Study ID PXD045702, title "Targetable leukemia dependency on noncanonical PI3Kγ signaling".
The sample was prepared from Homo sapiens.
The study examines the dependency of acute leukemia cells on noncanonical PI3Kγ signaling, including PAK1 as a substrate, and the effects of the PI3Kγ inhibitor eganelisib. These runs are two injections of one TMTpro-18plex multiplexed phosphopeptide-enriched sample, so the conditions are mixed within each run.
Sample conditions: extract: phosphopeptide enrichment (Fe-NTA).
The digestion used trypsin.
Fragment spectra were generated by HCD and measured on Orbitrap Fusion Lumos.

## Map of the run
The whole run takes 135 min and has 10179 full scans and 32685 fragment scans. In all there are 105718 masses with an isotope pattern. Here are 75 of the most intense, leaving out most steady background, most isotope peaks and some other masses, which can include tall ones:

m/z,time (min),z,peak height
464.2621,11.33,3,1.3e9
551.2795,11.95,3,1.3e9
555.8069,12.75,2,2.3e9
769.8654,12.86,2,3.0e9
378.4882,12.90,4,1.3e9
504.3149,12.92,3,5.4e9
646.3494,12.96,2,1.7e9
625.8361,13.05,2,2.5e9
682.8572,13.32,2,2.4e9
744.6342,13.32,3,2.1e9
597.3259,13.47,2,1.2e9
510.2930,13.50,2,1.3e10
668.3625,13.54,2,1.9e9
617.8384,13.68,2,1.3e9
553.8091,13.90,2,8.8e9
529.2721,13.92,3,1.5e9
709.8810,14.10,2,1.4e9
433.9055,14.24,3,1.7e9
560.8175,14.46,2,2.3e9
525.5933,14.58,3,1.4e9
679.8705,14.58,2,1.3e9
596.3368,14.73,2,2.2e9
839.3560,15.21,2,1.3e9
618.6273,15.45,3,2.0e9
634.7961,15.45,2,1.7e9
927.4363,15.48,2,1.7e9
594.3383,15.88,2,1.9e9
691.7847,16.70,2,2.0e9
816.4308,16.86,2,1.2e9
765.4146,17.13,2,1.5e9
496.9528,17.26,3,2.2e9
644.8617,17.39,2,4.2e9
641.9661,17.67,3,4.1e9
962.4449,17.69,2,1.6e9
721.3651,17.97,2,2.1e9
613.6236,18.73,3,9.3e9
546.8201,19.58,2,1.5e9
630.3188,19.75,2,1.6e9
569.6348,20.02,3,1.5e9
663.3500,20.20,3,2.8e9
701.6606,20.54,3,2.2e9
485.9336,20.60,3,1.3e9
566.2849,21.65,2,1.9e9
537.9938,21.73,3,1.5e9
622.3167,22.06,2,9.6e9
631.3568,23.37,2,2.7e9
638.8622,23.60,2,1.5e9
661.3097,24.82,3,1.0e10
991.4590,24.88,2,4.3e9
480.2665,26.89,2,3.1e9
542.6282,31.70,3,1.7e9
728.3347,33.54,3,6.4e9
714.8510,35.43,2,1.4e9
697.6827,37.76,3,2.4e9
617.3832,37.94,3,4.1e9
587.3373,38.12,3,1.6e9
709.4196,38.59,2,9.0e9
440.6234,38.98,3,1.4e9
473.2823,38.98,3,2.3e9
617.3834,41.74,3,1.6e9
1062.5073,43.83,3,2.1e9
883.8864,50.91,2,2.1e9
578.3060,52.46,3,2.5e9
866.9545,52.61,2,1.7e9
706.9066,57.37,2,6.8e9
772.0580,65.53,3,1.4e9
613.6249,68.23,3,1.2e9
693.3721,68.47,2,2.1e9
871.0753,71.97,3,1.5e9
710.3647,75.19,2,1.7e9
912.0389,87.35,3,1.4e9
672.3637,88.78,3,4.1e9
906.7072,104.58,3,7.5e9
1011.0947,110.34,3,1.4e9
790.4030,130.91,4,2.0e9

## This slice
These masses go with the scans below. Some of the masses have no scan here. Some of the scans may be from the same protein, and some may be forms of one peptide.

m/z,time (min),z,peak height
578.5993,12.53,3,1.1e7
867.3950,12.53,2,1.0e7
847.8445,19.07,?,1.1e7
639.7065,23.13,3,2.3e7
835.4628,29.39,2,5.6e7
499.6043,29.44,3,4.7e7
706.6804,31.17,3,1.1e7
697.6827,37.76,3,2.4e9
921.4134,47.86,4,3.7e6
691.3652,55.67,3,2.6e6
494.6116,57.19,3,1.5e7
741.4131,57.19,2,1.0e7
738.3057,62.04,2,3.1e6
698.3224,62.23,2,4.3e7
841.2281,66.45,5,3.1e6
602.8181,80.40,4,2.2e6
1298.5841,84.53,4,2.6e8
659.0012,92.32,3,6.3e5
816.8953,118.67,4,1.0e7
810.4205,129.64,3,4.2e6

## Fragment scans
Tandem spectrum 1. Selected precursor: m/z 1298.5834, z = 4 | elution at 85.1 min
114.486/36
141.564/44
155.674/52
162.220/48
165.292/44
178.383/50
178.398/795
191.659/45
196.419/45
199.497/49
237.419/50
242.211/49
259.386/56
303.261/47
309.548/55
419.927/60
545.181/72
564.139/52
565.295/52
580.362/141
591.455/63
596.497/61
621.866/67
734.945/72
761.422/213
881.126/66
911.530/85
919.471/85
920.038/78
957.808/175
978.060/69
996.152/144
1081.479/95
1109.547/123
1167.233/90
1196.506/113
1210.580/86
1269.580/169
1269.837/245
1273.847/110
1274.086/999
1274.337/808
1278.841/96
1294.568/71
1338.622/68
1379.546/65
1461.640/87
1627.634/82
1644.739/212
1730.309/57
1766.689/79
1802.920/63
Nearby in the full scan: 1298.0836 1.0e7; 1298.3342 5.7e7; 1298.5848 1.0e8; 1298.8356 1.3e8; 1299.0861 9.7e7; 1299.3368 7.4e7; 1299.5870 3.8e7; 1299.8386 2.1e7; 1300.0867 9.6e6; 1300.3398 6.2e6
Hits: no confident match

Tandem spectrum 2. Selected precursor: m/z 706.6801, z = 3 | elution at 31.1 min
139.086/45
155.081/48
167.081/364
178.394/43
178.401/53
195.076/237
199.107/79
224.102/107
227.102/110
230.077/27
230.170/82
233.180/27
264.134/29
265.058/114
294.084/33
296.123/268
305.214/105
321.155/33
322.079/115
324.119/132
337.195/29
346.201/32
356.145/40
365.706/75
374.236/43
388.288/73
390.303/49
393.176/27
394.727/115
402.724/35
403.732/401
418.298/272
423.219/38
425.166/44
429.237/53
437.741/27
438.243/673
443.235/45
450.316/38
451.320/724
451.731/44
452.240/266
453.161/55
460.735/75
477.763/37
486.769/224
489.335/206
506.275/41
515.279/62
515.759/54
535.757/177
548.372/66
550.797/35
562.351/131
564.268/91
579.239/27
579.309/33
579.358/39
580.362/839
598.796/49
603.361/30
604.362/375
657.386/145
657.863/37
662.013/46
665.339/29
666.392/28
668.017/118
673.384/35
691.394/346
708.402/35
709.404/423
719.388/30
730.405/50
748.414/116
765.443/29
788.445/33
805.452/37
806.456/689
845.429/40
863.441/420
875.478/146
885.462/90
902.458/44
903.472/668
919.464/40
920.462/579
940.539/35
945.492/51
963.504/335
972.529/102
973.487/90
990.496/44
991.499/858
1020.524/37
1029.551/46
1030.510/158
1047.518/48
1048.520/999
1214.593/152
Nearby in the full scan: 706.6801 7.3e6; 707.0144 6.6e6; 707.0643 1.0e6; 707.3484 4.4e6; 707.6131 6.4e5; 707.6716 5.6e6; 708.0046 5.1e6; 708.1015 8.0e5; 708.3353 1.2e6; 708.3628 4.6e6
Hits:
  (tmtpro)-LADSGDGAGPS(ph)PEEK(tmtpro) | 0.99
Protein: G-patch domain and KOW motifs-containing protein (GPKOW, Q92917)
Fragment annotation:
  451.320 y1
  580.362 y2
  709.404 y3
  806.456 y4
  403.732 y4 2+
  535.757 y6 2+
  564.268 y7 2+
  418.298 b1
  489.335 b2
  604.362 b3
  691.394 b4
  748.414 b5
  863.441 b6
  920.462 b7
  991.499 b8
  1048.520 b9
  562.351 y2-H2O
  346.201 y3-H2O 2+
  788.445 y4-H2O
  394.727 y4-H2O 2+
  875.478 y5-H3PO4
  438.243 y5-H3PO4 2+
  972.529 y6-H3PO4
  486.769 y6-H3PO4 2+
  1029.551 y7-H3PO4
  515.279 y7-H3PO4 2+
  550.797 y8-H3PO4 2+
  579.309 y9-H3PO4 2+
  665.339 y11-H3PO4 2+
  673.384 b4-H2O
  730.405 b5-H2O
  845.429 b6-H2O
  902.458 b7-H2O
  973.487 b8-H2O
  1030.510 b9-H2O
  1214.593 b11-H3PO4
  390.303 a1
  963.504 a8
  1020.524 a9
  155.081 internal GP
  199.107 internal PE-CO
  227.102 internal PE
  230.077 internal GDG
  265.058 internal PS(ph)
  322.079 internal GPS(ph)
  356.145 internal PEE
  305.214 intact tag

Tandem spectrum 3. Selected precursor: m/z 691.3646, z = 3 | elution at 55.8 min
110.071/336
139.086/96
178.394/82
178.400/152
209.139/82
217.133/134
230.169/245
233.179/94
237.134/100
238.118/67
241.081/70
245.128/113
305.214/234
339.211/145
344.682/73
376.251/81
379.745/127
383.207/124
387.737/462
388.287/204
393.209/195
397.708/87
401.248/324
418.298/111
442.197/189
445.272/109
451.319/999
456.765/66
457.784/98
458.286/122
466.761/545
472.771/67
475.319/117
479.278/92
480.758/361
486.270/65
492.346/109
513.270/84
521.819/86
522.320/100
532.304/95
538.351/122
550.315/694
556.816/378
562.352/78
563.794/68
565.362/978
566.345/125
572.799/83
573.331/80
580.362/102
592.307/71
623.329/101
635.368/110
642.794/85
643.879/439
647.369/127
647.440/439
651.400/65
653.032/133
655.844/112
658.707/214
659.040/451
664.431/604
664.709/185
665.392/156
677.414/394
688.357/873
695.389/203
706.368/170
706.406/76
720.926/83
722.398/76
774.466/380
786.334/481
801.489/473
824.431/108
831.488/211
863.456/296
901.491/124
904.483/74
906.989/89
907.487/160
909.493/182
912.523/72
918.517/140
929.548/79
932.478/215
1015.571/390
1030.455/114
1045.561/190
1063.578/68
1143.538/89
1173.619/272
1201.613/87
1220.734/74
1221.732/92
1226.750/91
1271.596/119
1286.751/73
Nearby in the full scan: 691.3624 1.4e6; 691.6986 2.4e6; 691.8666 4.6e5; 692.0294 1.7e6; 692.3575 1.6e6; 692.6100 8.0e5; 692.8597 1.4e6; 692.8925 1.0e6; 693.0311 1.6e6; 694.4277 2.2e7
Hits:
  (tmtpro)-AS(ph)QDPFLQHVNK(tmtpro) | 0.99
Protein: U3 small nucleolar RNA-associated protein 25 homolog (UTP25, Q68CQ4)
Fragment annotation:
  451.319 y1
  565.362 y2
  664.431 y3
  801.489 y4
  401.248 y4 2+
  929.548 y5
  521.819 y6 2+
  1286.751 y8
  643.879 y8 2+
  376.251 b1
  786.334 b4
  1030.455 b6
  1143.538 b7
  1271.596 b8
  912.523 y5-NH3
  456.765 y5-NH3 2+
  635.368 y8-NH3 2+
  445.272 b2-H3PO4
  573.331 b3-H3PO4
  688.357 b4-H3PO4
  932.478 b6-H3PO4
  1045.561 b7-H3PO4
  1173.619 b8-H3PO4
  655.844 b9-H3PO4 2+
  658.707 prec-H3PO4 3+
  486.270 internal PFLQ
  623.329 internal PFLQH
  722.398 internal PFLQHV
  110.071 immonium H
  305.214 intact tag
  522.320 y6 2+ M+1
  659.040 prec-H3PO4 3+ M+1

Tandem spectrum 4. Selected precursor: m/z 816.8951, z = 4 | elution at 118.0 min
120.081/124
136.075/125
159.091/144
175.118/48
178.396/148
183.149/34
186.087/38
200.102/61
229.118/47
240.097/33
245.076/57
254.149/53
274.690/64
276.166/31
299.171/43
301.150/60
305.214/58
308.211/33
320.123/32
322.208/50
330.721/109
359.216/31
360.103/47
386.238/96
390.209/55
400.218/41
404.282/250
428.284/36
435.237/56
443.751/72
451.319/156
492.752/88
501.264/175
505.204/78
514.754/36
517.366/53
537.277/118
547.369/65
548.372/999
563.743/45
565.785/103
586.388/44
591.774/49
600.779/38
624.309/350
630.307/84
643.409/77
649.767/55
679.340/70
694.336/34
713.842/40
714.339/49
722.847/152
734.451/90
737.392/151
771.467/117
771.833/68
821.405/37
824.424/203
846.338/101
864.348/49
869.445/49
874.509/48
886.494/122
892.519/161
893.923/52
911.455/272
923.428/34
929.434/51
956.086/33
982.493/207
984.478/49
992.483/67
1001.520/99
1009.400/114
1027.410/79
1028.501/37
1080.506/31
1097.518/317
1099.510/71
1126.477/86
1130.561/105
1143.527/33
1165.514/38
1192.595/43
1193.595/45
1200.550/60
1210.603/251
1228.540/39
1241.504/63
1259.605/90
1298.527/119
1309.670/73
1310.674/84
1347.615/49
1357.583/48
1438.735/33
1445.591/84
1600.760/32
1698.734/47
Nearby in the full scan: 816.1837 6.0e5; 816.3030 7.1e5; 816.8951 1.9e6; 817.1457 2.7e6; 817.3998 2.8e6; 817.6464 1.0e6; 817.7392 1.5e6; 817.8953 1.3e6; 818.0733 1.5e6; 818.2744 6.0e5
Hits:
  (tmtpro)-VLS(ph)GQDDEEQGLTAQVLDASSLSFNTR | 0.99
Protein: Vesicle transport protein SFT2A (SFT2D1, Q8WV19)
Fragment annotation:
  175.118 y1
  276.166 y2
  390.209 y3
  537.277 y4
  624.309 y5
  737.392 y6
  824.424 y7
  911.455 y8
  982.493 y9
  1097.518 y10
  1210.603 y11
  1309.670 y12
  404.282 b1
  517.366 b2
  869.445 b5
  984.478 b6
  1228.540 b8
  1357.583 b9
  1192.595 y11-H2O
  586.388 b3-H3PO4
  643.409 b4-H3PO4
  771.467 b5-H3PO4
  886.494 b6-H3PO4
  1001.520 b7-H3PO4
  1130.561 b8-H3PO4
  1259.605 b9-H3PO4
  1200.550 a8
  299.171 internal QGL
  301.150 internal TAQ
  360.103 internal DDE
  400.218 internal QGLT
  120.081 immonium F
  305.214 intact tag
  1193.595 y11-H2O M+1
  1310.674 y12 M+1

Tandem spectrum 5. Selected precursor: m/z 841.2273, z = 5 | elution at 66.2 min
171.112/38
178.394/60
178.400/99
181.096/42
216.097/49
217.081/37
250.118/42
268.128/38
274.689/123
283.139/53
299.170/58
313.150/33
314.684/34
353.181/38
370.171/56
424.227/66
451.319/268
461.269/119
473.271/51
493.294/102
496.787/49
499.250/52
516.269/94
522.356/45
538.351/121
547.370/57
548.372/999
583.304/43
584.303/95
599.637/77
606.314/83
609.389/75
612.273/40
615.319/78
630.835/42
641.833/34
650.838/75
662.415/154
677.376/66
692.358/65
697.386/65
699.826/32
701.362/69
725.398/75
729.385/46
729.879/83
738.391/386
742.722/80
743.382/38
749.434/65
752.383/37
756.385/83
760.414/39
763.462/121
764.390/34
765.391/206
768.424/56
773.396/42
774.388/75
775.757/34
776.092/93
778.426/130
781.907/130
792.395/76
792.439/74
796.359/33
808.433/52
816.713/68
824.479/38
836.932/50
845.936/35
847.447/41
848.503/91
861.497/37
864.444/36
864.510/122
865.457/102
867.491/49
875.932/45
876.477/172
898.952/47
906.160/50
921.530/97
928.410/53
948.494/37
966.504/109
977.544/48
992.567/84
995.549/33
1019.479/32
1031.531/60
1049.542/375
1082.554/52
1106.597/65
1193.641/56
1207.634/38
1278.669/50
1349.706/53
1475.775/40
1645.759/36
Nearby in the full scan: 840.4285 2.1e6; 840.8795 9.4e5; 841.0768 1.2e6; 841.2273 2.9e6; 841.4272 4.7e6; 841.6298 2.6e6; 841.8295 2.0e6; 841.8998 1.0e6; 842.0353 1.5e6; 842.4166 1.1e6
Hits:
  (tmtpro)-STPSTSTT(ph)PTATQPTSLGQLAVQSPGQSNQTTNPK(tmtpro) | 0.85
Protein: Pogo transposable element with ZNF domain (POGZ, Q7Z3K3)
Fragment annotation:
  451.319 y1
  548.372 y2
  274.689 y2 2+
  662.415 y3
  763.462 y4
  864.510 y5
  992.567 y6
  496.787 y6 2+
  1193.641 y8
  1475.775 y11
  738.391 y11 2+
  781.907 y12 2+
  845.936 y13 2+
  493.294 b2
  677.376 b4
  778.426 b5
  865.457 b6
  966.504 b7
  1645.759 b13
  729.385 y11-H2O 2+
  729.879 y11-NH3 2+
  773.396 y12-NH3 2+
  836.932 y13-H2O 2+
  760.414 b5-H2O
  847.447 b6-H2O
  948.494 b7-H2O
  1049.542 b8-H3PO4
  171.112 internal LG
  216.097 internal QS
  283.139 internal PGQ
  299.170 internal LGQ
  313.150 internal QSP
  370.171 internal QSPG
  499.250 internal PTATQ
  584.303 internal PTSLGQ
  612.273 internal PGQSNQ

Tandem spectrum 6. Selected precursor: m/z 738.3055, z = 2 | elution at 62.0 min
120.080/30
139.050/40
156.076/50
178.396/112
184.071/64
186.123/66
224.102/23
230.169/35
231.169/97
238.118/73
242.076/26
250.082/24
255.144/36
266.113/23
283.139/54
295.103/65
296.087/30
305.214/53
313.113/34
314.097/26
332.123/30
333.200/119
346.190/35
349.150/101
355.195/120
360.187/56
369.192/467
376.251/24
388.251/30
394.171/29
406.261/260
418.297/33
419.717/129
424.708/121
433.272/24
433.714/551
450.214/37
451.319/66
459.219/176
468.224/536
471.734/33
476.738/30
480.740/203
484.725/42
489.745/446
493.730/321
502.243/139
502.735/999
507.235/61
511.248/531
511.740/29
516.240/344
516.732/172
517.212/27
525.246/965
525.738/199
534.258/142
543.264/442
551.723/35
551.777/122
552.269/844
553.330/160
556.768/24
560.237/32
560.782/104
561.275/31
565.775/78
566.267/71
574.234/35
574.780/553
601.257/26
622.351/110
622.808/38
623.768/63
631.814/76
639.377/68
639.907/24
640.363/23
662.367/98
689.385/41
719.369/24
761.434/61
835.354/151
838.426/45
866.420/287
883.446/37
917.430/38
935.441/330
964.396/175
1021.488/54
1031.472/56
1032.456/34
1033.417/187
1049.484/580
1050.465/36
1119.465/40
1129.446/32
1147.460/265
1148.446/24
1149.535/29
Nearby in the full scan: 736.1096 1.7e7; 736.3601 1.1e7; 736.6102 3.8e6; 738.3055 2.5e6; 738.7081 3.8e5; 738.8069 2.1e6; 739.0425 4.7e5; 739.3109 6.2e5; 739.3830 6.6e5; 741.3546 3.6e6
Hits:
  (tmtpro)-TFS(ph)DES(ph)NVL | 0.90
Protein: Phospholipid-transporting ATPase IG (ATP11C, Q8NB49)
Fragment annotation:
  231.169 y2
  406.261 b1
  553.330 b2
  835.354 b4
  964.396 b5
  622.351 b3-H3PO4
  866.420 b5-H3PO4
  1033.417 b6-H3PO4
  1147.460 b7-H3PO4
  120.080 immonium F
  305.214 intact tag

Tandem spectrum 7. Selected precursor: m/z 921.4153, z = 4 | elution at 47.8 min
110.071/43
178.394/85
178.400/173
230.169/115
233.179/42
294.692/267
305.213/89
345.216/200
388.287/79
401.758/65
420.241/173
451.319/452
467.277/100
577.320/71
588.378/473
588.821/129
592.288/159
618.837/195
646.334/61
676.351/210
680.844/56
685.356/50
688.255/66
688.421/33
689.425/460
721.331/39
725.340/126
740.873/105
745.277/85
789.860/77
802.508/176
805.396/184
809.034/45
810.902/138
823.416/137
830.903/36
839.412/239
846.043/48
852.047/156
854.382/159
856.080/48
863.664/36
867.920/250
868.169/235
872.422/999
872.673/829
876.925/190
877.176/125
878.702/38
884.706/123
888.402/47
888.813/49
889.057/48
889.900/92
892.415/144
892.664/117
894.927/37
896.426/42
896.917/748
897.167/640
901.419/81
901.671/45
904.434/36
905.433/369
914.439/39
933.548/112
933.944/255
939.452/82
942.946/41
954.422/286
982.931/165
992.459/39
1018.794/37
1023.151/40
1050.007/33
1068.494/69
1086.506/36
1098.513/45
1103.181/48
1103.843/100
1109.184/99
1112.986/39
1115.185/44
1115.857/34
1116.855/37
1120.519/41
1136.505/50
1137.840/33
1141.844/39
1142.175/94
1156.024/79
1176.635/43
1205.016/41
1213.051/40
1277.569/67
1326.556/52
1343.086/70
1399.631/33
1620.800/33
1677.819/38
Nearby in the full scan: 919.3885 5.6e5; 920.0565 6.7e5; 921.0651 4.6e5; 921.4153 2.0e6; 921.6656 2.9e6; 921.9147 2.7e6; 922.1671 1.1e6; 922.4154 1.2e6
Hits:
  (tmtpro)-DGDEK(tmtpro)T(ph)DEEAEGPYS(ph)DNEMLTHK(tmtpro) | 0.99
Protein: Receptor expression-enhancing protein 3 (REEP3, Q6NUK4)
Fragment annotation:
  451.319 y1
  588.378 y2
  294.692 y2 2+
  689.425 y3
  345.216 y3 2+
  802.508 y4
  401.758 y4 2+
  933.548 y5
  467.277 y5 2+
  1176.635 y7
  588.821 y7 2+
  646.334 y8 2+
  888.402 y12 2+
  420.241 b1
  592.288 b3
  721.331 b4
  577.320 b5 2+
  725.340 b7 2+
  789.860 b8 2+
  854.382 b9 2+
  889.900 b10 2+
  954.422 b11 2+
  982.931 b12 2+
  1112.986 b14 2+
  680.844 y9-H3PO4 2+
  1620.800 y11-H3PO4
  810.902 y11-H3PO4 2+
  1677.819 y12-H3PO4
  839.412 y12-H3PO4 2+
  939.452 y14-H3PO4 2+
  1068.494 y16-H3PO4 2+
  618.837 b6-H3PO4 2+
  676.351 b7-H3PO4 2+
  740.873 b8-H3PO4 2+
  805.396 b9-H3PO4 2+
  905.433 b11-H3PO4 2+
  933.944 b12-H3PO4 2+
  1205.016 b16-H3PO4 2+
  1326.556 b18-H3PO4 2+
  896.917 prec-H3PO4 4+
  110.071 immonium H
  305.213 intact tag
  897.167 prec-H3PO4 4+ M+1

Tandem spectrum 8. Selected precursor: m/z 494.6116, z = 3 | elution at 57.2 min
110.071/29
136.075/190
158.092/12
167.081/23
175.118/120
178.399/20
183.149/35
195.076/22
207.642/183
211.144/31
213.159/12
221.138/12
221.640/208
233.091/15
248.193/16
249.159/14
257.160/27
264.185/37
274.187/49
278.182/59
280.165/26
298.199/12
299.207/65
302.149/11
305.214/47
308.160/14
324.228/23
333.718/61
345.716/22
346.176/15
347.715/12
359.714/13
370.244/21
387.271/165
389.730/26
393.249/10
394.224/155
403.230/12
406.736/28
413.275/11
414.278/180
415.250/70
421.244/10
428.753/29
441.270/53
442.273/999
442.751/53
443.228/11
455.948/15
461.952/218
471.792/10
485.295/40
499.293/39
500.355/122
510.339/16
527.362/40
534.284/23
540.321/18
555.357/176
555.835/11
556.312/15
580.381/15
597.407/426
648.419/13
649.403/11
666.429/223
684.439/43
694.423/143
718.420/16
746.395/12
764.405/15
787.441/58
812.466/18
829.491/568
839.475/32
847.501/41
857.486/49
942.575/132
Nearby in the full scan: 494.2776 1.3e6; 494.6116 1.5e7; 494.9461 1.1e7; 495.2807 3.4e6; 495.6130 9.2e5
Hits:
  (tmtpro)-HIYS(ph)PIIVR | 0.99
Protein: Junctional adhesion molecule-like (JAML, Q86YT9)
Fragment annotation:
  175.118 y1
  274.187 y2
  387.271 y3
  500.355 y4
  597.407 y5
  299.207 y5 2+
  764.405 y6
  442.273 b1
  221.640 b1 2+
  555.357 b2
  278.182 b2 2+
  718.420 b3
  359.714 b3 2+
  158.092 y1-NH3
  257.160 y2-NH3
  370.244 y3-NH3
  580.381 y5-NH3
  666.429 y6-H3PO4
  746.395 y6-H2O
  333.718 y6-H3PO4 2+
  829.491 y7-H3PO4
  415.250 y7-H3PO4 2+
  942.575 y8-H3PO4
  471.792 y8-H3PO4 2+
  787.441 b4-H3PO4
  394.224 b4-H3PO4 2+
  442.751 b5-H3PO4 2+
  499.293 b6-H3PO4 2+
  555.835 b7-H3PO4 2+
  414.278 a1
  527.362 a2
  461.952 prec-H3PO4 3+
  183.149 internal PI-CO
  211.144 internal PI
  213.159 internal IV
  324.228 internal PII
  110.071 immonium H
  136.075 immonium Y
  305.214 intact tag

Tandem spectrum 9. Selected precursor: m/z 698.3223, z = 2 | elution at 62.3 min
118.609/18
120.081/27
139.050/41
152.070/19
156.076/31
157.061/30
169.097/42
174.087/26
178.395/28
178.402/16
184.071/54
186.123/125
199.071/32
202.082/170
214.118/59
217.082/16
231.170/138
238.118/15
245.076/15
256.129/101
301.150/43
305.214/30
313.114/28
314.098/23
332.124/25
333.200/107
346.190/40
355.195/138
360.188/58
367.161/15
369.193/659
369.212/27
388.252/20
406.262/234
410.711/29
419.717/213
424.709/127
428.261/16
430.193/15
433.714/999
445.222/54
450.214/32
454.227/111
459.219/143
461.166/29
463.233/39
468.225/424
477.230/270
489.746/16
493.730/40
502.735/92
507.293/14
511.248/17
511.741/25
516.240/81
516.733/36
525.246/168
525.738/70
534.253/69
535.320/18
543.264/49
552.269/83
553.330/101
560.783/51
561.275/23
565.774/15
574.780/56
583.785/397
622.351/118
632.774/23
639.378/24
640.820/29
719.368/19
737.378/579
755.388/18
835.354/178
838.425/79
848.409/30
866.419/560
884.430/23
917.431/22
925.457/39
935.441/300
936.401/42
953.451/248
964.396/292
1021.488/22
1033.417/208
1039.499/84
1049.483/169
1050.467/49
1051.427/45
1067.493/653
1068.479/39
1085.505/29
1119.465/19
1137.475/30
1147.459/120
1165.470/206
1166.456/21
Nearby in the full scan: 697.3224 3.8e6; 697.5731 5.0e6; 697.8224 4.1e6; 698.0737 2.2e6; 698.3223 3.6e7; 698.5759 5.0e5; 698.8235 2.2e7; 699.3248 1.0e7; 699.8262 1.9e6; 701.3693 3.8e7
Relative to scan 6, the neutral mass is about 79.97 Da lighter. The peaks in common include that scan's b1, b2, b4, b5 and y2.
Hits:
  (tmtpro)-TFS(ph)DESNVL | 0.99
Protein: Phospholipid-transporting ATPase IG (ATP11C, Q8NB49)
Fragment annotation:
  231.170 y2
  406.262 b1
  553.330 b2
  835.354 b4
  964.396 b5
  1051.427 b6
  1165.470 b7
  535.320 b2-H2O
  622.351 b3-H3PO4
  737.378 b4-H3PO4
  866.419 b5-H3PO4
  953.451 b6-H3PO4
  1033.417 b6-H2O
  1067.493 b7-H3PO4
  1147.459 b7-H2O
  936.401 a5
  1137.475 a7
  301.150 internal SNV
  430.193 internal ESNV
  120.081 immonium F
  305.214 intact tag

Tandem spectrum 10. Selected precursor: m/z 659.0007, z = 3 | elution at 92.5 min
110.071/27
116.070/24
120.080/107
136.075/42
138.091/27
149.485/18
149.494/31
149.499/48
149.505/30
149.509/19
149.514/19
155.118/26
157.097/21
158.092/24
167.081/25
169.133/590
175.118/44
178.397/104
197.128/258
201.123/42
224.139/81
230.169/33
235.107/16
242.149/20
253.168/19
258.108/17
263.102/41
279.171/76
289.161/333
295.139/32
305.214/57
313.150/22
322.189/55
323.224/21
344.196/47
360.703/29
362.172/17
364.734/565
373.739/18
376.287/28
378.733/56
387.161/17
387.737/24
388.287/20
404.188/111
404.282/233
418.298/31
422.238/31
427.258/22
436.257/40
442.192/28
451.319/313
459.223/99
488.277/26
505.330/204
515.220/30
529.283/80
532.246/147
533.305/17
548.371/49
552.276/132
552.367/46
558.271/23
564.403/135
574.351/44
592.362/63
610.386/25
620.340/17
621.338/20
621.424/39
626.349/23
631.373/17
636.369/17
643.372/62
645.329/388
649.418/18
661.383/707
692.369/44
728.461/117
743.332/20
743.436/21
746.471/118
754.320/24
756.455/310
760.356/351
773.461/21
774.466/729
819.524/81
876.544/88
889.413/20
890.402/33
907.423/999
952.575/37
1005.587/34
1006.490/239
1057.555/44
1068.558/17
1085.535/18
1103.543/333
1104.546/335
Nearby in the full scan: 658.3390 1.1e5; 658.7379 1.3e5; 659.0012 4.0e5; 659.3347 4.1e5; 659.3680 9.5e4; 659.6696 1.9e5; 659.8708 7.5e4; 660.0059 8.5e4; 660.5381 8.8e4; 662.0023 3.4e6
Hits:
  (tmtpro)-VTSS(ph)IPVFDLQDGGR | 0.95
Protein: Pogo transposable element with ZNF domain (POGZ, Q7Z3K3)
Fragment annotation:
  175.118 y1
  289.161 y3
  404.188 y4
  532.246 y5
  645.329 y6
  760.356 y7
  907.423 y8
  1006.490 y9
  1103.543 y10
  552.276 y10 2+
  404.282 b1
  505.330 b2
  592.362 b3
  1068.558 b7
  158.092 y1-NH3
  387.161 y4-NH3
  515.220 y5-NH3
  743.332 y7-NH3
  889.413 y8-H2O
  890.402 y8-NH3
  1085.535 y10-H2O
  574.351 b3-H2O
  661.383 b4-H3PO4
  774.466 b5-H3PO4
  376.287 a1
  169.133 internal PV-CO
  197.128 internal PV
  235.107 internal FD-CO
  242.149 internal LQ
  263.102 internal FD
  344.196 internal PVF
  362.172 internal VFD
  459.223 internal PVFD
  120.080 immonium F
  305.214 intact tag
  1104.546 y10 M+1

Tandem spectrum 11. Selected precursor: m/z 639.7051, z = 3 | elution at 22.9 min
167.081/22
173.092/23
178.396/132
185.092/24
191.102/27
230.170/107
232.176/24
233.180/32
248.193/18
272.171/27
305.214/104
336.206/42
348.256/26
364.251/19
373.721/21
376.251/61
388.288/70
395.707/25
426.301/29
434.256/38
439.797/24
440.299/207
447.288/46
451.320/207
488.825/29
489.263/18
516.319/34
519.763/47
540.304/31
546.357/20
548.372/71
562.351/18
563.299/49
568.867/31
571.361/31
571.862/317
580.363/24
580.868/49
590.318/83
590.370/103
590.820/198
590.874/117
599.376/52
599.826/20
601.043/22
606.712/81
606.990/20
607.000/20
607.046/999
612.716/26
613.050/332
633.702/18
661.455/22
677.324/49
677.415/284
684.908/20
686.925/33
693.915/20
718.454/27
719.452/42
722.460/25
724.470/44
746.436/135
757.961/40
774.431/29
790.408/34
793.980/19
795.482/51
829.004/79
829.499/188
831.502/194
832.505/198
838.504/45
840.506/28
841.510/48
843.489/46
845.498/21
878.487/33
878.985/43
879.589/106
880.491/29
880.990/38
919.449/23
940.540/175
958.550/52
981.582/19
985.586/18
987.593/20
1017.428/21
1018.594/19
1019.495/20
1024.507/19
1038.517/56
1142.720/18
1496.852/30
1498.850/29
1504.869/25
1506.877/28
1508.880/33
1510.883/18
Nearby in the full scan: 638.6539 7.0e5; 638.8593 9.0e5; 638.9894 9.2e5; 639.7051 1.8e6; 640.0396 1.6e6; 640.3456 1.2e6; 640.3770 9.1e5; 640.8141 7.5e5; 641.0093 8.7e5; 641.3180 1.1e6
Hits:
  (tmtpro)-AAK(tmtpro)PPS(ph)PEK(tmtpro) | 0.99
Protein: Pogo transposable element with ZNF domain (POGZ, Q7Z3K3)
Fragment annotation:
  451.320 y1
  580.363 y2
  677.415 y3
  1038.517 y6
  519.763 y6 2+
  376.251 b1
  447.288 b2
  879.589 b3
  440.299 b3 2+
  488.825 b4 2+
  562.351 y2-H2O
  746.436 y4-H3PO4
  373.721 y4-H3PO4 2+
  843.489 y5-H3PO4
  940.540 y6-H3PO4
  686.925 y7-H3PO4 2+
  1142.720 b6-H3PO4
  571.862 b6-H3PO4 2+
  684.908 b8-H3PO4 2+
  348.256 a1
  607.046 prec-H3PO4 3+
  633.702 prec-H2O 3+
  305.214 intact tag

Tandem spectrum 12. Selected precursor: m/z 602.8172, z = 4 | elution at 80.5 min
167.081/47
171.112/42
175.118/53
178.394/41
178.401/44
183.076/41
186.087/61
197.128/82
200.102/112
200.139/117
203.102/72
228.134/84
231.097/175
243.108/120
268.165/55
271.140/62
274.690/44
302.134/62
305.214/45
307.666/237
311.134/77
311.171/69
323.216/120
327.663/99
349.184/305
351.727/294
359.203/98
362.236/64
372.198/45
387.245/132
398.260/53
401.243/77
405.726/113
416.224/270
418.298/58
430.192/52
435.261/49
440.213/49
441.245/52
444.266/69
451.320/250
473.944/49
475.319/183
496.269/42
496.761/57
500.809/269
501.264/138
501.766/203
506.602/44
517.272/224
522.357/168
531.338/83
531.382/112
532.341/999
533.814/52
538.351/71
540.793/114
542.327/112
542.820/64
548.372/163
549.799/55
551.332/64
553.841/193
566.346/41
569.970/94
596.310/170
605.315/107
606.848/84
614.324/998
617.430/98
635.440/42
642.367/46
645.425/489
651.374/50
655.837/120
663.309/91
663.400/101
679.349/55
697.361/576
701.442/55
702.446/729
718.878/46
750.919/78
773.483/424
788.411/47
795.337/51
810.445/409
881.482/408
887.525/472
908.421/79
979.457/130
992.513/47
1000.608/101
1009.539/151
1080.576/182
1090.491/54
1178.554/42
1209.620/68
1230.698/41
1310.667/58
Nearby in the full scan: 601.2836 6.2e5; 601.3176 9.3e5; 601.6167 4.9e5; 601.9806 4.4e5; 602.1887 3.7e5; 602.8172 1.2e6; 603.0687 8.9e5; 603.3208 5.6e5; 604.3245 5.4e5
Hits:
  (tmtpro)-GLGLGANLTEAQALT(ph)PTGPSR | 0.99
Protein: G-patch domain and KOW motifs-containing protein (GPKOW, Q92917)
Fragment annotation:
  175.118 y1
  359.203 y3
  416.224 y4
  517.272 y5
  614.324 y6
  307.666 y6 2+
  795.337 y7
  908.421 y8
  979.457 y9
  1178.554 y11
  362.236 b1
  475.319 b2
  532.341 b3
  645.425 b4
  702.446 b5
  773.483 b6
  887.525 b7
  1000.608 b8
  1230.698 b10
  200.102 y4-NH3 2+
  596.310 y6-H2O
  697.361 y7-H3PO4
  349.184 y7-H3PO4 2+
  810.445 y8-H3PO4
  405.726 y8-H3PO4 2+
  881.482 y9-H3PO4
  441.245 y9-H3PO4 2+
  1009.539 y10-H3PO4
  1090.491 y10-NH3
  1080.576 y11-H3PO4
  540.793 y11-H3PO4 2+
  1209.620 y12-H3PO4
  605.315 y12-H3PO4 2+
  1310.667 y13-H3PO4
  655.837 y13-H3PO4 2+
  617.430 a4
  171.112 internal LG
  186.087 internal AN
  200.139 internal NL-CO
  203.102 internal TE-CO
  228.134 internal NL
  231.097 internal TE
  243.108 internal GAN
  271.140 internal AQA
  302.134 internal TEA
  430.192 internal TEAQ
  440.213 internal PTGPS
  305.214 intact tag

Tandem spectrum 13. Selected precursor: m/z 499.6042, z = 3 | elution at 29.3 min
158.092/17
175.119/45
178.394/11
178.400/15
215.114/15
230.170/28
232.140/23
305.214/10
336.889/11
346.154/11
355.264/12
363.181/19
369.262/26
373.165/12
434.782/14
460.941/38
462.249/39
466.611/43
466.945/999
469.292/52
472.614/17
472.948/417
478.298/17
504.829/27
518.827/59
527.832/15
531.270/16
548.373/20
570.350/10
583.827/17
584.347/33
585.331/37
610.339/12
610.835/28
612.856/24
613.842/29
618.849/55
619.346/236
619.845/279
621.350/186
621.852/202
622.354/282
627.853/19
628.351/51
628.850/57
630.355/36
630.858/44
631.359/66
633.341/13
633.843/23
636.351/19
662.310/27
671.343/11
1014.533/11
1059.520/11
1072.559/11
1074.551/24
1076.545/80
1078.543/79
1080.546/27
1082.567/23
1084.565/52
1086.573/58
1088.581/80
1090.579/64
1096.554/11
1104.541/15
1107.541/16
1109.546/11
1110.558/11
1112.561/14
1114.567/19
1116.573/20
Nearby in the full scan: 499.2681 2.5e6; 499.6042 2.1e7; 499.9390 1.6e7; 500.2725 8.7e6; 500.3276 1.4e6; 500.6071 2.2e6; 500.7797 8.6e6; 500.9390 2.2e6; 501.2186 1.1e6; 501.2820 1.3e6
Hits:
  (tmtpro)-K(tmtpro)MS(ph)VMGR | 0.99
Protein: Pogo transposable element with ZNF domain (POGZ, Q7Z3K3)
Fragment annotation:
  175.119 y1
  232.140 y2
  363.181 y3
  462.249 y4
  369.262 b1 2+
  434.782 b2 2+
  633.341 b5 2+
  158.092 y1-NH3
  215.114 y2-NH3
  346.154 y3-NH3
  531.270 y5-H3PO4
  662.310 y6-H3PO4
  469.292 b3-H3PO4 2+
  518.827 b4-H3PO4 2+
  584.347 b5-H3PO4 2+
  612.856 b6-H3PO4 2+
  466.945 prec-H3PO4 3+
  305.214 intact tag

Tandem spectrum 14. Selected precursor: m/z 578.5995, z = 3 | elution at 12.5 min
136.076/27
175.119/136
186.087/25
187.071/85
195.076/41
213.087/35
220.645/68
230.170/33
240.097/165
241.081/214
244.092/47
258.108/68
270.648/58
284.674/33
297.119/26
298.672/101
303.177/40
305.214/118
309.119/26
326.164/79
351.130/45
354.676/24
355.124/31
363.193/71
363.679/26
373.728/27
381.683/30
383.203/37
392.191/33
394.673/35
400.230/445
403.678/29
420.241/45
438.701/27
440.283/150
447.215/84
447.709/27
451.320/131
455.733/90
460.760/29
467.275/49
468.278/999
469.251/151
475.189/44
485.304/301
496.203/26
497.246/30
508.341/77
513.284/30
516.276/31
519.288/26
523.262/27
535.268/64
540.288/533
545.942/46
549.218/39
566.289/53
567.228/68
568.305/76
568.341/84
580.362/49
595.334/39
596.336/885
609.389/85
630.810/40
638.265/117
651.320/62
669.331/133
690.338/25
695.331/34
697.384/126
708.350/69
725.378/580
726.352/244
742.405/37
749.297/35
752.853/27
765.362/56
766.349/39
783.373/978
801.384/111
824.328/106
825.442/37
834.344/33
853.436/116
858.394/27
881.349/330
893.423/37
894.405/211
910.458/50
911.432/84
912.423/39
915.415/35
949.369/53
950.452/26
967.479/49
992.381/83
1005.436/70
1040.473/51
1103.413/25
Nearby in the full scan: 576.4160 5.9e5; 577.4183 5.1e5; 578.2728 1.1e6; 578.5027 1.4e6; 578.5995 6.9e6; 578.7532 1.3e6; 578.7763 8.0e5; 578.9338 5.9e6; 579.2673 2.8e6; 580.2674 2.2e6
Hits:
  (tmtpro)-YQEQGGEAS(ph)PQR | 0.99
Protein: Drebrin-like protein (DBNL, Q9UJU6)
Fragment annotation:
  175.119 y1
  303.177 y2
  400.230 y3
  567.228 y4
  638.265 y5
  824.328 y7
  881.349 y8
  468.278 b1
  596.336 b2
  725.378 b3
  853.436 b4
  910.458 b5
  967.479 b6
  383.203 y3-NH3
  469.251 y4-H3PO4
  549.218 y4-H2O
  540.288 y5-H3PO4
  270.648 y5-H3PO4 2+
  669.331 y6-H3PO4
  749.297 y6-H2O
  726.352 y7-H3PO4
  363.679 y7-H3PO4 2+
  783.373 y8-H3PO4
  392.191 y8-H3PO4 2+
  911.432 y9-H3PO4
  992.381 y9-NH3
  496.203 y9-H2O 2+
  1040.473 y10-H3PO4
  708.350 b3-NH3
  893.423 b5-NH3
  950.452 b6-NH3
  440.283 a1
  568.341 a2
  697.384 a3
  825.442 a4
  545.942 prec-H3PO4 3+
  186.087 internal QG
  187.071 internal GE
  240.097 internal QE-H2O
  244.092 internal GGE
  258.108 internal QE
  136.076 immonium Y
  305.214 intact tag

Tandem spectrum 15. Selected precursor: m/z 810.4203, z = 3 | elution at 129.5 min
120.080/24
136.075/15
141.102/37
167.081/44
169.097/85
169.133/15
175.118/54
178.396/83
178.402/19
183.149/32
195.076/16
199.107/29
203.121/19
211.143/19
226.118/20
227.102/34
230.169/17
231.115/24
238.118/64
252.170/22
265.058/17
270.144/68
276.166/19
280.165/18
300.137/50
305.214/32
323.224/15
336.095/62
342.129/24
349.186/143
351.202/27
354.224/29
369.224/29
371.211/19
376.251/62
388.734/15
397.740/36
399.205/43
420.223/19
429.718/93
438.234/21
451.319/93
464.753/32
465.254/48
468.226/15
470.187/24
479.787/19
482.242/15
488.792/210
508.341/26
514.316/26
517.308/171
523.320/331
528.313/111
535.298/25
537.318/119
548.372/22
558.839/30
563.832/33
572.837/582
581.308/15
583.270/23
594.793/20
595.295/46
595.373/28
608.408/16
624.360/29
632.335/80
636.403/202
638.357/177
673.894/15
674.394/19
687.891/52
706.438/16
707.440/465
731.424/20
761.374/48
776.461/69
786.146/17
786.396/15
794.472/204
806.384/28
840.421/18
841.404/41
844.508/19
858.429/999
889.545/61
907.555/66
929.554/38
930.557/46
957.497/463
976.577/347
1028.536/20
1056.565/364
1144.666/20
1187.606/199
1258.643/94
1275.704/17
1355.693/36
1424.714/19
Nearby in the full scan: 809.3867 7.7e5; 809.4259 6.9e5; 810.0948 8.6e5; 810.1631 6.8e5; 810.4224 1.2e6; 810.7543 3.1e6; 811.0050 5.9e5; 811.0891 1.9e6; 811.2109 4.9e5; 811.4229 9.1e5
Hits:
  (tmtpro)-AFLASLS(ph)PAMVVPEDQLTR | 0.99
Protein: DNA replication factor Cdt1 (CDT1, Q9H211)
Fragment annotation:
  175.118 y1
  276.166 y2
  517.308 y4
  632.335 y5
  761.374 y6
  858.429 y7
  429.718 y7 2+
  957.497 y8
  1056.565 y9
  1187.606 y10
  1258.643 y11
  1355.693 y12
  376.251 b1
  523.320 b2
  636.403 b3
  707.440 b4
  794.472 b5
  907.555 b6
  840.421 y7-H2O
  841.404 y7-NH3
  1424.714 y13-H3PO4
  776.461 b5-H2O
  889.545 b6-H2O
  976.577 b7-H3PO4
  1144.666 b9-H3PO4
  1275.704 b10-H3PO4
  608.408 a3
  141.102 internal PA-CO
  169.097 internal PA
  199.107 internal PE-CO
  203.121 internal MV-CO
  227.102 internal PE
  231.115 internal MV
  265.058 internal S(ph)P
  300.137 internal PAM
  336.095 internal S(ph)PA
  342.129 internal PED
  399.205 internal PAMV
  470.187 internal PEDQ
  583.270 internal PEDQL
  120.080 immonium F
  305.214 intact tag

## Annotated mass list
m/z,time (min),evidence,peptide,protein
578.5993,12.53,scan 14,(tmtpro)-YQEQGGEAS(ph)PQR,DBNL
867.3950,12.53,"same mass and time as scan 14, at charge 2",(tmtpro)-YQEQGGEAS(ph)PQR,DBNL
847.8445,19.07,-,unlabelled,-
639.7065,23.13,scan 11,(tmtpro)-AAK(tmtpro)PPS(ph)PEK(tmtpro),POGZ
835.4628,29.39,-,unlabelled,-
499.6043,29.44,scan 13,(tmtpro)-K(tmtpro)MS(ph)VMGR,POGZ
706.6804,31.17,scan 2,(tmtpro)-LADSGDGAGPS(ph)PEEK(tmtpro),GPKOW
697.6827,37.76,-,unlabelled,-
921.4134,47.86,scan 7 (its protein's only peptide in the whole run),(tmtpro)-DGDEK(tmtpro)T(ph)DEEAEGPYS(ph)DNEMLTHK(tmtpro),REEP3 (rests on one peptide)
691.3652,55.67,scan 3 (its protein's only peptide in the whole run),(tmtpro)-AS(ph)QDPFLQHVNK(tmtpro),UTP25 (rests on one peptide)
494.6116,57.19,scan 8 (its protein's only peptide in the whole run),(tmtpro)-HIYS(ph)PIIVR,JAML (rests on one peptide)
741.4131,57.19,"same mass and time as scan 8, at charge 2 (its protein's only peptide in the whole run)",(tmtpro)-HIYS(ph)PIIVR,JAML (rests on one peptide)
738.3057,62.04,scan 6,(tmtpro)-TFS(ph)DES(ph)NVL,ATP11C
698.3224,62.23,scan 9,(tmtpro)-TFS(ph)DESNVL,ATP11C
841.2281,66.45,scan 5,(tmtpro)-STPSTSTT(ph)PTATQPTSLGQLAVQSPGQSNQTTNPK(tmtpro),POGZ
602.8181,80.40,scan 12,(tmtpro)-GLGLGANLTEAQALT(ph)PTGPSR,GPKOW
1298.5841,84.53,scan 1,unlabelled,-
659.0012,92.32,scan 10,(tmtpro)-VTSS(ph)IPVFDLQDGGR,POGZ
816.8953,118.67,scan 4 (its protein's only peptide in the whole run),(tmtpro)-VLS(ph)GQDDEEQGLTAQVLDASSLSFNTR,SFT2D1 (rests on one peptide)
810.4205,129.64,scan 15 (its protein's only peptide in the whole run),(tmtpro)-AFLASLS(ph)PAMVVPEDQLTR,CDT1 (rests on one peptide)

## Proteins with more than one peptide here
- Scans 2 and 12: 2 peptides of G-patch domain and KOW motifs-containing protein (GPKOW, Q92917). These scans cover residues 32-46 and 202-222 of its 476 residues.
- Scans 5, 10, 11 and 13: 4 peptides of Pogo transposable element with ZNF domain (POGZ, Q7Z3K3). These scans cover residues 251-285, 360-374, 420-428 and 744-750 of its 1410 residues.